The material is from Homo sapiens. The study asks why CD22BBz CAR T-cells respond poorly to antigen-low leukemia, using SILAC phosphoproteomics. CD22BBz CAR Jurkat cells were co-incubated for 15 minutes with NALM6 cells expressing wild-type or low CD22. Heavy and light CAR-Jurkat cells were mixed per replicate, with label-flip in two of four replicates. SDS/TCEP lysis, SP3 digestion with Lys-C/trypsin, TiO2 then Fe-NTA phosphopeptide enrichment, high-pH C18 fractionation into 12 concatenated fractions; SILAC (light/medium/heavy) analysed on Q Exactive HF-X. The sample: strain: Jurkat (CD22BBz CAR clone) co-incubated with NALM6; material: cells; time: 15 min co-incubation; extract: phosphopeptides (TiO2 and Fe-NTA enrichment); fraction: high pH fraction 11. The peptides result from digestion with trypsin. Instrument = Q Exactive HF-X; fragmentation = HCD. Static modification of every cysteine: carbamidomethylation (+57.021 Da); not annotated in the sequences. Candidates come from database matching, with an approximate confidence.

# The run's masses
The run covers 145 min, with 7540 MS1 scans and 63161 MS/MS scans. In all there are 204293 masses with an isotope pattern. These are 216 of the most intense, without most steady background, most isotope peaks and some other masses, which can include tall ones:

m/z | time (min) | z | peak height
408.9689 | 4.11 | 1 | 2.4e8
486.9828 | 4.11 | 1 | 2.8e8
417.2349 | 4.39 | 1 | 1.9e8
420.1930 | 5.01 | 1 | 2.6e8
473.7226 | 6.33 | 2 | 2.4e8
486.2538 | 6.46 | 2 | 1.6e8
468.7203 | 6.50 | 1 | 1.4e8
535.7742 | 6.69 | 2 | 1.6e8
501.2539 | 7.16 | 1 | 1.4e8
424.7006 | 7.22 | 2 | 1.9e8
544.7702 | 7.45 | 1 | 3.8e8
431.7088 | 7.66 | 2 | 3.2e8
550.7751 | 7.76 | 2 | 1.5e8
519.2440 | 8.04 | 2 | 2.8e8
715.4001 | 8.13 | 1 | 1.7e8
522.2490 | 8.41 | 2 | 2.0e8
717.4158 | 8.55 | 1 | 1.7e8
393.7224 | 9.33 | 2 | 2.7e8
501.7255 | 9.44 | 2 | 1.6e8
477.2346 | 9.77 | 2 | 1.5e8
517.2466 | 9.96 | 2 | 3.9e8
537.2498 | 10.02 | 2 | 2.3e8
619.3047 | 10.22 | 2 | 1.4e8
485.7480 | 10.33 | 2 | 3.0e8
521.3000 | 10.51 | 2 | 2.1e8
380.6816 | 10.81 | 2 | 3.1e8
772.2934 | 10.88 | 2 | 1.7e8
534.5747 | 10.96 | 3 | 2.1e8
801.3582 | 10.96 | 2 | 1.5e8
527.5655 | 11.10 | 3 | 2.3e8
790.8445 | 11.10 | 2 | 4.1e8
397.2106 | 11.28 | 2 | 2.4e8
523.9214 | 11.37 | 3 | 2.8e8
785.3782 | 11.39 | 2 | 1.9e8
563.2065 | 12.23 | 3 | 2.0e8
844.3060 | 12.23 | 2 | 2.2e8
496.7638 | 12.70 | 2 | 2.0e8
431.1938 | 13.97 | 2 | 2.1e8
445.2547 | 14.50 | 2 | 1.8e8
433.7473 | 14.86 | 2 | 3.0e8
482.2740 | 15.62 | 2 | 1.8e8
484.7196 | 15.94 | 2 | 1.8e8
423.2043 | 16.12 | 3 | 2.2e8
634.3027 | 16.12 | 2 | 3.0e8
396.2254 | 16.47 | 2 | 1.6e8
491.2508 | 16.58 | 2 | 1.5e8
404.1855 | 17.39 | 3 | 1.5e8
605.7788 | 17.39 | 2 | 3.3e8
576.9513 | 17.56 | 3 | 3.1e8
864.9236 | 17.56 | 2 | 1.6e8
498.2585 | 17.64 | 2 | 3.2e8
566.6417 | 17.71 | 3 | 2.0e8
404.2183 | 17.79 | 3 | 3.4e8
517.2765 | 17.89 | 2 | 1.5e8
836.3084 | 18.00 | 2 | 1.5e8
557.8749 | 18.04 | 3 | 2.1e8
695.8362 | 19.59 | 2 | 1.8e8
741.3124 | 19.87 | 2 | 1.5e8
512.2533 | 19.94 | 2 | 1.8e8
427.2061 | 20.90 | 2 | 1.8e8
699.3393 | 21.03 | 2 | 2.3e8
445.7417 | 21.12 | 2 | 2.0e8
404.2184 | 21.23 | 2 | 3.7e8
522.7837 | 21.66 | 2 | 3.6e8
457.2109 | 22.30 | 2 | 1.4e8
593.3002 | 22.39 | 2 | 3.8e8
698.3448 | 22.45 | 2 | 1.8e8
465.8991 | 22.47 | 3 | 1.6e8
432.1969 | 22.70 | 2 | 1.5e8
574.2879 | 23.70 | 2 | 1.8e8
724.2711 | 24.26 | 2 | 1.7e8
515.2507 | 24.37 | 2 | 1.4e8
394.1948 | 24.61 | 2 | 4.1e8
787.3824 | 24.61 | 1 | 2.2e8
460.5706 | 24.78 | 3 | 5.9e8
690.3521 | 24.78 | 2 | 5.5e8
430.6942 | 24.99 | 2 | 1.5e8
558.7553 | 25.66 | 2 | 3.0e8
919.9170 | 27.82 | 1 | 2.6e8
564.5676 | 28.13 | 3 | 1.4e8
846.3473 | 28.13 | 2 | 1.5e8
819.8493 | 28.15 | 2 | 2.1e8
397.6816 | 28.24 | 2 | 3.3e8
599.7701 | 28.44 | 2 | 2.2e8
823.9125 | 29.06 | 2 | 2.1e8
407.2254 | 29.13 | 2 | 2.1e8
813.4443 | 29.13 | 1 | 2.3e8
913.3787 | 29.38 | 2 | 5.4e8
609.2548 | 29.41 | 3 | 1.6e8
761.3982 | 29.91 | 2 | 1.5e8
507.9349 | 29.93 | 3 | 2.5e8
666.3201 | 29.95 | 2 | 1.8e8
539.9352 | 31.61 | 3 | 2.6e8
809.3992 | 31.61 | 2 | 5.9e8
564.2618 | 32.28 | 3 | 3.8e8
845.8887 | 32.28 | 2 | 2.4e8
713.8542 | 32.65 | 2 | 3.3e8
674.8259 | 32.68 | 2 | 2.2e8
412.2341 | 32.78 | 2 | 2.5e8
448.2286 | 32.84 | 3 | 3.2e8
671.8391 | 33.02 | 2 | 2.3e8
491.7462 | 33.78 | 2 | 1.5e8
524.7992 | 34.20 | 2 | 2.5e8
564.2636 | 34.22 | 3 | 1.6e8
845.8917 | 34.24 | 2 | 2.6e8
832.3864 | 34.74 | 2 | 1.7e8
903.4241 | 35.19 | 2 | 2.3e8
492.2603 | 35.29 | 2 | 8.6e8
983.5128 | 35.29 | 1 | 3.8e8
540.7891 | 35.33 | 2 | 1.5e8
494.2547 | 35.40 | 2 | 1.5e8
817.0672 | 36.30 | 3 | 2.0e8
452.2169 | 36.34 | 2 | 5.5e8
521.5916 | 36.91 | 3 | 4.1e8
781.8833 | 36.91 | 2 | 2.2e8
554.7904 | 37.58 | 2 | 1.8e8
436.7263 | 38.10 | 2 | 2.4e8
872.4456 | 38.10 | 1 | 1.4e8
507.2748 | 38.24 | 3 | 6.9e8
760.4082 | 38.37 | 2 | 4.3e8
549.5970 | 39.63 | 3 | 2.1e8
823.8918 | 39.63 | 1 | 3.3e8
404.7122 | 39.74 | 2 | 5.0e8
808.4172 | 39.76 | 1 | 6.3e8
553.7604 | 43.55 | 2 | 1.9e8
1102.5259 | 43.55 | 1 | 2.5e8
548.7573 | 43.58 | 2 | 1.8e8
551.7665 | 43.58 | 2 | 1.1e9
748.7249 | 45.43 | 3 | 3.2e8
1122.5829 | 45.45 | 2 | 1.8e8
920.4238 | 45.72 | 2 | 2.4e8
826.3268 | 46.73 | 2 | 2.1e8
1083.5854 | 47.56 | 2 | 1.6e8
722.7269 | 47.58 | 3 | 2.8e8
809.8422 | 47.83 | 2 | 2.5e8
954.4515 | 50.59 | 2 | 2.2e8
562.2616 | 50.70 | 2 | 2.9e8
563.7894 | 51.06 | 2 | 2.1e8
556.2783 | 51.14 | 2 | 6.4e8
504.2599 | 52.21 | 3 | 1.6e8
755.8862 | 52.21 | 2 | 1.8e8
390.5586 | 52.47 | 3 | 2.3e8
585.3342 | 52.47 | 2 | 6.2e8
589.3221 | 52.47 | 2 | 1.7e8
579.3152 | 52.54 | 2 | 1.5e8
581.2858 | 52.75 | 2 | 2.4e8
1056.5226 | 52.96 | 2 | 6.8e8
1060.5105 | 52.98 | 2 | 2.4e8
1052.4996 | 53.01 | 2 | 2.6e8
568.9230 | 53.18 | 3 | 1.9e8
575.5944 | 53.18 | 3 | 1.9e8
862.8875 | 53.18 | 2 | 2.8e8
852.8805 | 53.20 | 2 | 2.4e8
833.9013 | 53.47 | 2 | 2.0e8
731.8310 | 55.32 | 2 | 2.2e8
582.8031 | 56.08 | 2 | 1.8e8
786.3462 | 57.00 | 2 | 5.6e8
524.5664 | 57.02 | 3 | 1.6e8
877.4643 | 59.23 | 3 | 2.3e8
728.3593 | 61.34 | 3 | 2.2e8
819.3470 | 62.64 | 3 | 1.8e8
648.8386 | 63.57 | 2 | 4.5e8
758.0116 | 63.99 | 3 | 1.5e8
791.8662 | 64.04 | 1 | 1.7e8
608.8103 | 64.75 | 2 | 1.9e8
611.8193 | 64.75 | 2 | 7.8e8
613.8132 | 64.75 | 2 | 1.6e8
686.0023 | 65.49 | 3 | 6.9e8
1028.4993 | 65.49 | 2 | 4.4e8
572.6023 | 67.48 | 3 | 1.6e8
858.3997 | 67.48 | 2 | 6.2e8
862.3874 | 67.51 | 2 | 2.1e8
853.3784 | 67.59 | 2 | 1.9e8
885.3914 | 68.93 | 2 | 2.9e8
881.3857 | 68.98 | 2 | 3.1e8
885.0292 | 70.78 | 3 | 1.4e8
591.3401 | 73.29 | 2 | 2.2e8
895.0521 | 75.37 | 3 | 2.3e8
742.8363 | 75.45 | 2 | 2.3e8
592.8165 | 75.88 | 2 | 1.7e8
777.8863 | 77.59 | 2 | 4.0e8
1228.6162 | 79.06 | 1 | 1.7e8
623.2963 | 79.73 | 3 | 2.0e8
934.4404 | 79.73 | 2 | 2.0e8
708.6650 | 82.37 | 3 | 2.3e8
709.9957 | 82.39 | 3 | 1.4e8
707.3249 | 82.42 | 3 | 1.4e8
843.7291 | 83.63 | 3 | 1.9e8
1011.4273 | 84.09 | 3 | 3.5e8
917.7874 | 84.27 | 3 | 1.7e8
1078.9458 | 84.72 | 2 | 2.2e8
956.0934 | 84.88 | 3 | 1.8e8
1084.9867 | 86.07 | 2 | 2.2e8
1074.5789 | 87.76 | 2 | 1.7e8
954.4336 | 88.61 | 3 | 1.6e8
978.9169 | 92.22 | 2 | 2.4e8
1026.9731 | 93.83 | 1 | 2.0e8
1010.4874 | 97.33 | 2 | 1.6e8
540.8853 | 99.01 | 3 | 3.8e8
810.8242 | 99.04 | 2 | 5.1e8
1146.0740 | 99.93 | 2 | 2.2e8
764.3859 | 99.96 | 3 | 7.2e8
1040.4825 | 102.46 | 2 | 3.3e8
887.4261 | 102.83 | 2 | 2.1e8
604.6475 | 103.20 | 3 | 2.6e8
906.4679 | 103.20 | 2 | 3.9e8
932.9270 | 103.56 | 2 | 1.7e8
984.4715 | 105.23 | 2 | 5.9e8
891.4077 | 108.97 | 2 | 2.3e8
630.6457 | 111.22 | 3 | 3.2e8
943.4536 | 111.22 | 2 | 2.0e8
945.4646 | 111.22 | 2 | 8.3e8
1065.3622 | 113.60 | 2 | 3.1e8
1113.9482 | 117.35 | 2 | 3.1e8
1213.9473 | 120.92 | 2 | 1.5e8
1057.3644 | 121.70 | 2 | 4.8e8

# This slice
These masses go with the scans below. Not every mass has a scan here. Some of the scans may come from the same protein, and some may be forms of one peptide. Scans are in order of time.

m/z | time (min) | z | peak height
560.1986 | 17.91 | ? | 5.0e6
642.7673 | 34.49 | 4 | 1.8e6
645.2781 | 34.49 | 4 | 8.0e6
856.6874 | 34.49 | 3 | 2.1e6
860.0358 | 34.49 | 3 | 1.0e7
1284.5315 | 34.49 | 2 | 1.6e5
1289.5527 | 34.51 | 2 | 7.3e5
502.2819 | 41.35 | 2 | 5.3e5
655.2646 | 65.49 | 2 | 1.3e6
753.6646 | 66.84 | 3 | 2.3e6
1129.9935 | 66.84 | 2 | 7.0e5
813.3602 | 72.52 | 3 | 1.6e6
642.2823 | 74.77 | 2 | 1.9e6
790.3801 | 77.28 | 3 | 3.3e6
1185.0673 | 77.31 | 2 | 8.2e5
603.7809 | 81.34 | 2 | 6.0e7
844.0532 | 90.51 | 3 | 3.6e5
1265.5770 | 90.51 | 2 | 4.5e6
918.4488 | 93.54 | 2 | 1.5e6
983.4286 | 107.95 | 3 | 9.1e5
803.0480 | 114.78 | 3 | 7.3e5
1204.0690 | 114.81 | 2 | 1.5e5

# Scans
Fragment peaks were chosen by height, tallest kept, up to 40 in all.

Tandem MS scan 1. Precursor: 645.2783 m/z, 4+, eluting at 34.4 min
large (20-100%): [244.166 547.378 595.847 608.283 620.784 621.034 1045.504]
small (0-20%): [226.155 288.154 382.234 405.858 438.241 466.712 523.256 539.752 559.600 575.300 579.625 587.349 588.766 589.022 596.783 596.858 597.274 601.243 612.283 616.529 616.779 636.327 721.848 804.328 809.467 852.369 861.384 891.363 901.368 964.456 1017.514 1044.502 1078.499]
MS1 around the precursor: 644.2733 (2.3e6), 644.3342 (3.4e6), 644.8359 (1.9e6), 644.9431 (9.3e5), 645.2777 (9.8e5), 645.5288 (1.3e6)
Candidate: AGS(+79.97)EK(+4.03)DDDSFNLHNSNSTHQER(+6.02) 65%; or AGSEK(+4.03)DDDS(+79.97)FNLHNSNSTHQER(+6.02) 25%
Localization is not certain.
Matched peaks for the first candidate: 621.03 parent-H3PO4^4+i, 620.78 parent-H3PO4^4, 608.28 y10^2, 575.30 y4, 438.24 y3, 1078.50 y9, 288.15 y4^2, 405.86 y10^3, 539.75 y9^2, 721.85 y12^2, 964.46 y8, 891.36 b9-H3PO4, 559.60 y14^3, 804.33 b8-H3PO4

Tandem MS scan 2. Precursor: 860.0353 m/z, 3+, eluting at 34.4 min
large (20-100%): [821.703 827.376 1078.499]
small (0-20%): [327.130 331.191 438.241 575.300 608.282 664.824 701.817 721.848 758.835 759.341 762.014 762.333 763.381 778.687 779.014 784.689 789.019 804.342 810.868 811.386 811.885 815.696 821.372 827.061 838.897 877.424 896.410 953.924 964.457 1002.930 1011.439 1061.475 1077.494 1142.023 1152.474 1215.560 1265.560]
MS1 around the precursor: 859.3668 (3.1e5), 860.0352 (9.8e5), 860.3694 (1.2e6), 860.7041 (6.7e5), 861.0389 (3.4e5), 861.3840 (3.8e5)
Candidate: AGS(+79.97)EK(+4.03)DDDSFNLHNSNSTHQER(+6.02) 99%
Matched peaks: 827.38 parent-H3PO4^3, 1078.50 y9, 964.46 y8, 1011.44 y17^2, 608.28 y10^2, 1215.56 y10, 838.90 y14^2, 1077.49 y18^2, 1265.56 b12-H3PO4, 953.92 y16^2, 763.38 y6, 877.42 y7, 1002.93 y17-NH3^2, 896.41 y15^2, 327.13 b4-H3PO4, 575.30 y4, 1152.47 b11-H3PO4, 701.82 b13-H3PO4^2, 759.34 b14-H3PO4^2+i, 758.84 b14-H3PO4^2, 664.82 y11^2, 1142.02 y19^2, 721.85 y12^2, 438.24 y3, 1061.48 y9-NH3

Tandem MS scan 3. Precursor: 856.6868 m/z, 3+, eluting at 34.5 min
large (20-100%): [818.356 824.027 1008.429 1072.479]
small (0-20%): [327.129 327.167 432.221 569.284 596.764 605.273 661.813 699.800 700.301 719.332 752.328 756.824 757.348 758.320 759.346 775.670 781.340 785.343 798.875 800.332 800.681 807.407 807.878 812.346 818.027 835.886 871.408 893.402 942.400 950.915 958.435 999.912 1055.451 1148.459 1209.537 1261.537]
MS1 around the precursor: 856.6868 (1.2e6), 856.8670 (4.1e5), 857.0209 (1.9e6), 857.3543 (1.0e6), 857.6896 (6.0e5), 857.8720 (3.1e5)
Candidate: AGS(+79.97)EKDDDSFNLHNSNSTHQER 99%
Matched peaks: 824.03 parent-H3PO4^3, 1072.48 y9, 1008.43 y17^2, 605.27 y10^2, 958.44 y8, 1209.54 y10, 835.89 y14^2, 800.33 b15-H3PO4^2, 1261.54 b12-H3PO4, 1148.46 b11-H3PO4, 893.40 y15^2, 950.92 y16^2, 871.41 y7, 327.13 b4-H3PO4, 1055.45 y9-NH3, 700.30 b13-H3PO4^2+i, 699.80 b13-H3PO4^2, 999.91 y17-NH3^2, 661.81 y11^2, 756.82 b14-H3PO4^2, 432.22 y3, 569.28 y4, 596.76 y10-NH3^2, 942.40 y16-NH3^2

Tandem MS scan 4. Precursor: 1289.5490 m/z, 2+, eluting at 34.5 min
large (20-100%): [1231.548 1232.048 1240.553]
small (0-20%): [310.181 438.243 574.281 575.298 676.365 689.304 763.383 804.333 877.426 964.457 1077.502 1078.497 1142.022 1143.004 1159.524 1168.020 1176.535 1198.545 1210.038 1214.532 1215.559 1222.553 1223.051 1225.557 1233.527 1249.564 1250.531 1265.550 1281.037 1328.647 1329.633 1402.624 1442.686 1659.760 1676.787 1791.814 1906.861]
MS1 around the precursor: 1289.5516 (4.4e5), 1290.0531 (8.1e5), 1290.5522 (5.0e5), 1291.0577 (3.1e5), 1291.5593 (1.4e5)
The same neutral mass as scan 2, in a different charge state and at about the same time. Recurring here: that scan's y4, y6, y7, y8, y9, y10, y18^2 and y19^2.
Candidate: AGS(+79.97)EK(+4.03)DDDSFNLHNSNSTHQER(+6.02) 99%
Matched peaks: 1240.55 parent-H3PO4^2, 1078.50 y9, 1215.56 y10, 1676.79 y14, 1176.54 y20-H3PO4^2, 804.33 b8-H3PO4, 964.46 y8, 1906.86 y16, 1281.04 parent-NH3^2, 1328.65 y11, 575.30 y4, 1791.81 y15, 1442.69 y12, 1142.02 y19^2, 1402.62 b13-H3PO4, 1077.50 y18^2, 689.30 b7-H3PO4, 574.28 b6-H3PO4, 763.38 y6, 438.24 y3, 310.18 y2, 1659.76 y14-NH3, 877.43 y7, 1265.55 b12-H3PO4, 1198.55 y10-NH3

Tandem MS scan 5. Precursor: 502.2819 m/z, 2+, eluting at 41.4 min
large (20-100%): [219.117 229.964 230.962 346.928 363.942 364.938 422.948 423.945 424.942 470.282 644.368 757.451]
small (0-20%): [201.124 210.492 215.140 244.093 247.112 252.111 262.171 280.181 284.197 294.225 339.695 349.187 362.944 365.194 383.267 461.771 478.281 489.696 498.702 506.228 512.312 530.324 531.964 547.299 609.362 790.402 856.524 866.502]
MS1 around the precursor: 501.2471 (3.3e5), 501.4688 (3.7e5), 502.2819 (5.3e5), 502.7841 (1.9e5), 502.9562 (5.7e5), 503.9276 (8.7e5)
Candidate: M(+15.99)VINHLEK(+4.03) 99%
Matched peaks: 219.12 a2, 757.45 y6, 470.28 parent-CH4SO^2, 644.37 y5, 247.11 b2, 365.19 INH internal, 262.17 y2-H2O, 512.31 y4-H2O, 478.28 INHL internal, 530.32 y4, 280.18 y2, 856.52 y7, 547.30 b5-CH4SO

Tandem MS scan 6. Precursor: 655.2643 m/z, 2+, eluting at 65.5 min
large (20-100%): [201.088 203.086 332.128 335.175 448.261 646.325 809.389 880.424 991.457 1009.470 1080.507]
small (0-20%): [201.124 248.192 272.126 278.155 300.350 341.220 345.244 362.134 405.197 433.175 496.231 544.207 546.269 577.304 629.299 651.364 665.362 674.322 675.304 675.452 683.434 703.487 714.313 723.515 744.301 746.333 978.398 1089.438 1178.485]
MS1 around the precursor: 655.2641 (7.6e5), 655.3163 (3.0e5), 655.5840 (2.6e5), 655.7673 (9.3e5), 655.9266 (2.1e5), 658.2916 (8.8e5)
Candidate: MAEAYS(+79.97)EIGMK 99%
Matched peaks: 203.09 b2, 809.39 y7-H3PO4, 880.42 y8-H3PO4, 1009.47 y9-H3PO4, 1080.51 y10-H3PO4, 335.18 y3, 646.33 y6-H3PO4, 332.13 b3, 201.09 AE internal, 448.26 y4, 272.13 AEA internal, 744.30 y6, 577.30 y5, 978.40 y8, 1089.44 y9-H2O, 1178.49 y10, 278.16 y2, 405.20 y7-H3PO4^2

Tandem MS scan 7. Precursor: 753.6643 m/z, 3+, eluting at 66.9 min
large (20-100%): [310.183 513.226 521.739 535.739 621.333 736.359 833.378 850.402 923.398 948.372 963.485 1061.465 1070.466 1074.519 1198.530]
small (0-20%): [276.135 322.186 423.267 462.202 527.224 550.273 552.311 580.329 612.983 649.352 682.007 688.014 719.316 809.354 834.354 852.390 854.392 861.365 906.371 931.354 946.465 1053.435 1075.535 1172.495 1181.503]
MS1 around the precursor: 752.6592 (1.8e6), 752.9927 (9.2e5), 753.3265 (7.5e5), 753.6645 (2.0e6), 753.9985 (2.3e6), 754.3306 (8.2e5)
Candidate: ANNLHSGDNFQLNDS(+79.97)EIER(+6.02) 99%
Matched peaks: 850.40 y7-H3PO4, 923.40 b9, 963.49 y8-H3PO4, 736.36 y6-H3PO4, 1070.47 b10, 1061.47 y8, 948.37 y7, 1198.53 b11, 535.74 b10^2, 621.33 y5-H3PO4, 310.18 y2, 906.37 b9-NH3, 423.27 y3, 809.35 b8, 550.27 b5, 931.35 y7-NH3, 552.31 y4, 1172.50 y9-NH3, 276.14 FQ internal, 1053.44 b10-NH3, 719.32 y5, 527.22 b10-NH3^2, 1181.50 b11-NH3, 462.20 b9^2

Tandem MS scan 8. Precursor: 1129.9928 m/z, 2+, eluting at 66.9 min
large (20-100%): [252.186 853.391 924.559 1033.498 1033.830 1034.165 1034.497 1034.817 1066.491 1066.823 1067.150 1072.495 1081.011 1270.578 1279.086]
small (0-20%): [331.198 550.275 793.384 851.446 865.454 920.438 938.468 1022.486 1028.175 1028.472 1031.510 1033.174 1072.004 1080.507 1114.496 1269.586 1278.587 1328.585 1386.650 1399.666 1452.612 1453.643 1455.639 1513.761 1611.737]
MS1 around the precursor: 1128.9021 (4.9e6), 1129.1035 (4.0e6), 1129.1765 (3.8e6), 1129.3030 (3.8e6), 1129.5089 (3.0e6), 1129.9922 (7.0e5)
Candidate: ANNLHSGDNFQLNDS(+79.97)EIER(+6.02) 25%; or ANNLHS(+79.97)GDNFQLNDSEIER(+6.02) 15%; or DSSSHEETGASHTLYGHGVCK 15%
Matched peaks for the first candidate: 1081.01 parent-H3PO4^2, 1611.74 y14-H3PO4, 550.28 b5

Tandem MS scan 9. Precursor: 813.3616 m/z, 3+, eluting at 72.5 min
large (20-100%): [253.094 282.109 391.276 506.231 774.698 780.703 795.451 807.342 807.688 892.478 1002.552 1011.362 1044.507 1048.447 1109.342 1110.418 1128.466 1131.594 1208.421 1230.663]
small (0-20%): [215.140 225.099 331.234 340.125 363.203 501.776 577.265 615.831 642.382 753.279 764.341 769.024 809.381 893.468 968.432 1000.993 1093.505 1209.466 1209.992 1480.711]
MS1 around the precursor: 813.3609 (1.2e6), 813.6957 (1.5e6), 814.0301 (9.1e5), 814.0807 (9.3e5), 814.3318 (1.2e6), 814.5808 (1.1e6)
Candidate: DHSSQS(+79.97)EEEVVEGEKEVEALK 55%; or DHSS(+79.97)QSEEEVVEGEKEVEALK 35%
Localization is not certain.
Matched peaks for the first candidate: 253.09 b2, 1002.55 y9, 1131.59 y10, 780.70 parent-H3PO4^3, 1109.34 b9, 1044.51 y19-H3PO4^2, 1230.66 y11, 807.69 parent-NH3^3, 1011.36 b9-H3PO4, 1110.42 b10-H3PO4, 807.34 parent-H2O^3, 1208.42 b10, 340.13 b3, 1000.99 y18-H3PO4^2, 1093.51 y19^2, 501.78 y9^2, 225.10 a2, 331.23 y3, 615.83 y11^2, 753.28 b7-H3PO4

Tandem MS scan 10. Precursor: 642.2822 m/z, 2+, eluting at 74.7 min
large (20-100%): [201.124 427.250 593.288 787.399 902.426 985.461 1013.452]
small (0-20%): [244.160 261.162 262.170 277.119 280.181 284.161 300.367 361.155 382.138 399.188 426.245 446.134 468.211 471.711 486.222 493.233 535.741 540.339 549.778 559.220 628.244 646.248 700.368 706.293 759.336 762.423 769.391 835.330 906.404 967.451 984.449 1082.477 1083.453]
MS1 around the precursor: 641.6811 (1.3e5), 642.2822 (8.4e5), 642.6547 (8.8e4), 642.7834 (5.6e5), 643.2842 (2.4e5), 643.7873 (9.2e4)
Candidate: SLT(+79.97)DSCLFEK(+4.03) 99%
Matched peaks: 985.46 y8-H3PO4, 787.40 y6, 201.12 b2, 427.25 y3, 902.43 y7, 593.29 parent-H3PO4^2, 493.23 y8-H3PO4^2, 280.18 y2, 262.17 y2-H2O, 759.34 b7-H3PO4, 549.78 y9-H3PO4^2, 700.37 y5, 540.34 y4, 284.16 b3-H3PO4, 1083.45 y8, 906.40 b8-H3PO4, 399.19 b4-H3PO4, 361.16 SCL internal, 382.14 b3, 646.25 b6-H3PO4, 261.16 LF internal, 277.12 FE internal, 486.22 b5-H3PO4, 769.39 y6-H2O

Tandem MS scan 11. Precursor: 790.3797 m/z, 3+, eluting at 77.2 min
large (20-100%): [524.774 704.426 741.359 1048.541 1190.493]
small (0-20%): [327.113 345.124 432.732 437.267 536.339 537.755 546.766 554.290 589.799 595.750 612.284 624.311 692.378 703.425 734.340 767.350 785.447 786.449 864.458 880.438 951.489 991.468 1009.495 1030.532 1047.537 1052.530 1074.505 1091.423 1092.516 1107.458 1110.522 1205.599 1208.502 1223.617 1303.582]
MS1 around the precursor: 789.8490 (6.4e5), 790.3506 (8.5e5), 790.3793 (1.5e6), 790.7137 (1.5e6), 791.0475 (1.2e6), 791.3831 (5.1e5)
Candidate: VS(+79.97)MVHGSSLETLPSCPAVTGQK(+4.03) 30%; or VSMVHGS(+79.97)SLETLPSCPAVTGQK(+4.03) 30%; or VSMVHGSS(+79.97)LETLPSCPAVTGQK(+4.03) 30%
Localization is not certain.
Matched peaks for the first candidate: 1048.54 y10, 704.43 y7, 524.77 y10^2, 1190.49 b11-H2O, 951.49 y9, 864.46 y8, 437.27 y4, 327.11 PSC-H2O internal, 1303.58 b12-H2O, 880.44 b9-H3PO4, 1107.46 b10, 345.12 PSC internal, 595.75 b11-H2O^2, 612.28 PSCPAV internal, 767.35 b8-H3PO4, 1030.53 y10-H2O, 1223.62 b12-H3PO4, 432.73 y8^2, 1208.50 b11, 1110.52 b11-H3PO4, 536.34 y5

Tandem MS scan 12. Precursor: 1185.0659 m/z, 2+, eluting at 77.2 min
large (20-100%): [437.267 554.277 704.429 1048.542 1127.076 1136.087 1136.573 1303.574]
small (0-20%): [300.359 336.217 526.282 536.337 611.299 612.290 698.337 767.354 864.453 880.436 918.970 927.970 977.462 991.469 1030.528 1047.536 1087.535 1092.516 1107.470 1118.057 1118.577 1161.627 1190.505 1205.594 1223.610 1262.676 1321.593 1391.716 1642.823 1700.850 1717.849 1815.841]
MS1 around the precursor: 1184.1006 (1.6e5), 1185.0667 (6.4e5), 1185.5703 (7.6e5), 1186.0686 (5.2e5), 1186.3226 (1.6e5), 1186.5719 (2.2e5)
Candidate: VSMVHGSS(+79.97)LETLPSCPAVTGQK(+4.03) 90%; or VSMVHGS(+79.97)SLETLPSCPAVTGQK(+4.03) 10%
Localization is not certain.
Matched peaks for the first candidate: 1048.54 y10, 1136.09 parent-H3PO4^2, 704.43 y7, 1303.57 b12-H2O, 437.27 y4, 554.28 b5, 1190.51 b11-H2O, 1161.63 y11, 1262.68 y12, 1223.61 b12-H3PO4, 526.28 a5, 611.30 b6, 336.22 y3, 1321.59 b12, 1391.72 y13, 1107.47 b10, 927.97 y18-H3PO4^2, 864.45 y8, 880.44 b9-H3PO4, 698.34 b7, 767.35 b8-H3PO4, 536.34 y5, 1030.53 y10-H2O, 1815.84 y17

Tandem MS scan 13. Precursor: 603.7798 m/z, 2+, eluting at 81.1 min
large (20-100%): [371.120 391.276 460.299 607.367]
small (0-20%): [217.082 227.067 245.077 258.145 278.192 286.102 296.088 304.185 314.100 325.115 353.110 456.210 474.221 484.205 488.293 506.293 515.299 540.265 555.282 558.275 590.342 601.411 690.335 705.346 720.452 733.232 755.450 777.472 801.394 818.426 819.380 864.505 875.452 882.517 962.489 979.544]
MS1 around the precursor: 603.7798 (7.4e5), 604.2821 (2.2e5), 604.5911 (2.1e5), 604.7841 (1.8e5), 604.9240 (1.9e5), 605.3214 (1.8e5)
Candidate: EDSGLFS(+79.97)PIR(+6.02) 99%
Matched peaks: 607.37 y5-H3PO4, 391.28 y3, 460.30 y4-H3PO4, 371.12 b4-H2O, 864.51 y8-H3PO4, 777.47 y7-H3PO4, 705.35 y5, 227.07 b2-H2O, 720.45 y6-H3PO4, 558.28 y4, 245.08 b2, 314.10 b3-H2O, 217.08 a2, 962.49 y8, 540.27 y4-H2O, 875.45 y7, 304.19 y5-H3PO4^2, 979.54 y9-H3PO4, 818.43 y6, 801.39 y6-NH3, 258.15 SGL internal, 484.21 b5-H2O

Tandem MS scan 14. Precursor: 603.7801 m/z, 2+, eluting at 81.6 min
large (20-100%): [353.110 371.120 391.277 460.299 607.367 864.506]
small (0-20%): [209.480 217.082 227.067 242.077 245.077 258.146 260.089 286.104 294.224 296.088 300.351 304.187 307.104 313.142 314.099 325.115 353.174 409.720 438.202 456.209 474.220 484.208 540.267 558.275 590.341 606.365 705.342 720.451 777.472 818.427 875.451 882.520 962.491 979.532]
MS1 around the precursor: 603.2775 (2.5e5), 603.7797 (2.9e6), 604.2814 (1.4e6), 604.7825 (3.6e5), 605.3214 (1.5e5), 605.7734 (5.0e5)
Same precursor as scan 13 and at about the same time. Shared peaks include scan 13's b2, y3, y4, y5, y6, y7 and y8.
Candidate: EDSGLFS(+79.97)PIR(+6.02) 99%
Matched peaks: 607.37 y5-H3PO4, 391.28 y3, 460.30 y4-H3PO4, 371.12 b4-H2O, 864.51 y8-H3PO4, 777.47 y7-H3PO4, 705.34 y5, 720.45 y6-H3PO4, 227.07 b2-H2O, 558.28 y4, 245.08 b2, 217.08 a2, 314.10 b3-H2O, 962.49 y8, 875.45 y7, 540.27 y4-H2O, 979.53 y9-H3PO4, 258.15 SGL internal, 818.43 y6, 353.17 y5^2, 304.19 y5-H3PO4^2, 242.08 DSG-H2O internal, 294.22 y2, 260.09 DSG internal, 484.21 b5-H2O, 409.72 y6^2

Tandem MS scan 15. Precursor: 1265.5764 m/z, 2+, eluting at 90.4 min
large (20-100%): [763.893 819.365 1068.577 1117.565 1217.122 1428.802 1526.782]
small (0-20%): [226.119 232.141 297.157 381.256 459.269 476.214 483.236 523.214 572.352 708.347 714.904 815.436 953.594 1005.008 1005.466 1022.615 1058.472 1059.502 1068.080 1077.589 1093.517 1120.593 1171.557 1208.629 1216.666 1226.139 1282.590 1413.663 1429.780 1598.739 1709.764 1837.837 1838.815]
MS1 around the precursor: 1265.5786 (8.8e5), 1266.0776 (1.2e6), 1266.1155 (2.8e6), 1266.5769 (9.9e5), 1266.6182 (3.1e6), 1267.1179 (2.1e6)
Candidate: SADAPAYQQGQNQLY(+79.97)NELNLGR 90%
Matched peaks: 1598.74 y13, 1709.76 y14-NH3, 232.14 y2, 1413.66 y11, 1058.47 y8, 459.27 y4, 815.44 y7, 1837.84 y15-NH3, 1093.52 y18^2, 1171.56 y9, 572.35 y5, 1282.59 y10-NH3

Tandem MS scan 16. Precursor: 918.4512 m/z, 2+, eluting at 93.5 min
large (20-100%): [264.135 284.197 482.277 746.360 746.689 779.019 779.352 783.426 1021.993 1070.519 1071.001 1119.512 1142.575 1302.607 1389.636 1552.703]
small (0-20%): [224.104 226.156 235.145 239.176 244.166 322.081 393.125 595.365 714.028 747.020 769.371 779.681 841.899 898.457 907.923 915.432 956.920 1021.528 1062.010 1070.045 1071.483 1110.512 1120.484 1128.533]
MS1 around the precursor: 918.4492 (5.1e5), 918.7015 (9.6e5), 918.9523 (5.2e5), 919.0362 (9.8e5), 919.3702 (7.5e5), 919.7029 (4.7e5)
Candidate: IAVYSCPFDGMITETK(+4.03) 99%
Matched peaks: 1142.58 y10, 1389.64 y12, 284.20 b3, 783.43 y7, 1302.61 y11, 1552.70 y13, 482.28 y4, 898.46 y8, 595.37 y5, 1110.51 b10

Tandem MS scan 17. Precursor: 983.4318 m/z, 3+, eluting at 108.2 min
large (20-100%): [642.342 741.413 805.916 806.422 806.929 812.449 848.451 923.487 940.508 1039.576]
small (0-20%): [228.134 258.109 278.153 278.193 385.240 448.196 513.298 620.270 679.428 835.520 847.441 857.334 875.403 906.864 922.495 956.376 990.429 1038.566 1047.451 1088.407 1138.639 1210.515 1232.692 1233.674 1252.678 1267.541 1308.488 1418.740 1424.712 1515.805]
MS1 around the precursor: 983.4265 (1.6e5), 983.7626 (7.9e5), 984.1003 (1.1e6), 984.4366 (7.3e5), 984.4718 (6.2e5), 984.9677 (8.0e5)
Candidate: FYHS(+79.97)TGSLNGYGCGDNVVQAVEQYAK(+4.03) 35%; or FYHSTGS(+79.97)LNGYGCGDNVVQAVEQYAK(+4.03) 30%; or FYHST(+79.97)GSLNGYGCGDNVVQAVEQYAK(+4.03) 15%; or FYHSTGSLNGY(+79.97)GCGDNVVQAVEQYAK(+4.03) 10%
Localization is not certain.
Matched peaks for the first candidate: 1039.58 y9, 812.45 y7, 940.51 y8, 923.49 y8-NH3, 741.41 y6, 642.34 y5, 875.40 b8-H3PO4, 448.20 b3, 385.24 y3, 513.30 y4, 1252.68 y11, 1138.64 y10, 922.50 y8-H2O

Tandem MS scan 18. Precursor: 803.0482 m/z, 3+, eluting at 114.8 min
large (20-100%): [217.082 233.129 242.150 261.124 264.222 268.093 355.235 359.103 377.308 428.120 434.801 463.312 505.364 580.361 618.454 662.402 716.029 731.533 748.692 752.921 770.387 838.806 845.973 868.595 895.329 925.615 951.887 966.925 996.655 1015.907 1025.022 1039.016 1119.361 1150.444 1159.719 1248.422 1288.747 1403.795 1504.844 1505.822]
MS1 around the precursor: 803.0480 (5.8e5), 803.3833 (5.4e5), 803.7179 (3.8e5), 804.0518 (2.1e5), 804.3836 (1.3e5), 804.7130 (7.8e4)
Candidate: YPS(+79.97)CESVTDEYAGHLIQILK(+4.03) 98%
Matched peaks: 925.62 y8, 996.66 y9, 264.22 y2, 752.92 y13^2, 845.97 y15^2, 261.12 b2, 731.53 y6, 618.45 y5, 748.69 y19^3, 1159.72 y10, 233.13 a2, 434.80 y7^2, 1015.91 b17^2, 1248.42 b10, 1504.84 y13, 505.36 y4, 868.60 y7, 1119.36 b9, 1025.02 y18-H3PO4^2, 770.39 parent-H3PO4^3, 1150.44 b10-H3PO4, 377.31 y3, 838.81 b14^2, 463.31 y8^2, 895.33 b15^2, 217.08 ES internal, 1403.80 y12, 428.12 b3, 951.89 b16^2, 242.15 IQ internal, 580.36 y10^2, 355.24 LIQ internal, 1288.75 y11, 966.93 b17-H3PO4^2

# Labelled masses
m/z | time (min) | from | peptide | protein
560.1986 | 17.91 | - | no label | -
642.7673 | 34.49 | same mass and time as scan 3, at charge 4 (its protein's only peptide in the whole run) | AGS(+79.97)EKDDDSFNLHNSNSTHQER | GPBP1 (rests on one peptide)
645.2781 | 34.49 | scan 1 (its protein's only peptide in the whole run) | AGS(+79.97)EK(+4.03)DDDSFNLHNSNSTHQER(+6.02) (site uncertain) | GPBP1 (rests on one peptide)
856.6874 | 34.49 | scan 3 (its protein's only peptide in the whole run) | AGS(+79.97)EKDDDSFNLHNSNSTHQER | GPBP1 (rests on one peptide)
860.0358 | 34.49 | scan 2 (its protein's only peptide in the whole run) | AGS(+79.97)EK(+4.03)DDDSFNLHNSNSTHQER(+6.02) | GPBP1 (rests on one peptide)
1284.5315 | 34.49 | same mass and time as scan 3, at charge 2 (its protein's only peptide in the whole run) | AGS(+79.97)EKDDDSFNLHNSNSTHQER | GPBP1 (rests on one peptide)
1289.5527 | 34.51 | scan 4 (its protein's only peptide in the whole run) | AGS(+79.97)EK(+4.03)DDDSFNLHNSNSTHQER(+6.02) | GPBP1 (rests on one peptide)
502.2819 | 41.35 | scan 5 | M(+15.99)VINHLEK(+4.03) | CCT8
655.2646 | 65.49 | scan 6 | MAEAYS(+79.97)EIGMK | CD247
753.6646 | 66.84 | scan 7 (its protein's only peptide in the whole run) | ANNLHSGDNFQLNDS(+79.97)EIER(+6.02) | OSBPL8 (rests on one peptide)
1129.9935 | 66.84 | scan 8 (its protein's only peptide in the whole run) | ANNLHSGDNFQLNDS(+79.97)EIER(+6.02) (only a guess) | OSBPL8, if the peptide is right (rests on one peptide)
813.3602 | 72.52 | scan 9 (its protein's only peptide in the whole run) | DHSSQS(+79.97)EEEVVEGEKEVEALK (site uncertain) | BNIP3L (rests on one peptide)
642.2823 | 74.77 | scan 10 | SLT(+79.97)DSCLFEK(+4.03) | AKAP11
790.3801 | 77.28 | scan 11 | VS(+79.97)MVHGSSLETLPSCPAVTGQK(+4.03) (site uncertain) | AKAP11
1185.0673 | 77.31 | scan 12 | VSMVHGSS(+79.97)LETLPSCPAVTGQK(+4.03) (site uncertain) | AKAP11
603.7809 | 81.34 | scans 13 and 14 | EDSGLFS(+79.97)PIR(+6.02) | AKAP11
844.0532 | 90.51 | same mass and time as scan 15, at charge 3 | SADAPAYQQGQNQLY(+79.97)NELNLGR | CD247
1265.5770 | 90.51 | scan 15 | SADAPAYQQGQNQLY(+79.97)NELNLGR | CD247
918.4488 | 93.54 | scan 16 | IAVYSCPFDGMITETK(+4.03) | CCT8
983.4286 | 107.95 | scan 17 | FYHS(+79.97)TGSLNGYGCGDNVVQAVEQYAK(+4.03) (site uncertain) | AKAP11
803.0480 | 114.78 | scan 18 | YPS(+79.97)CESVTDEYAGHLIQILK(+4.03) | AKAP11
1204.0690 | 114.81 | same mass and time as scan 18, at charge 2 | YPS(+79.97)CESVTDEYAGHLIQILK(+4.03) | AKAP11

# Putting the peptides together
- Scans 5 and 16: 2 peptides of T-complex protein 1 subunit theta (CCT8, P50990). These scans cover residues 55-62 and 239-254 of its 548 residues.
- Scans 6 and 15: 2 peptides of T-cell surface glycoprotein CD3 zeta chain (CD247, P20963). These scans cover residues 58-79 and 119-129 of its 164 residues.
- Scans 10, 11, 12, 13, 14, 17 and 18: 5 peptides of A-kinase anchor protein 11 (AKAP11, Q9UKA4). These scans cover residues 442-451, 1012-1033, 1335-1354, 1483-1492 and 1520-1545 of its 1901 residues.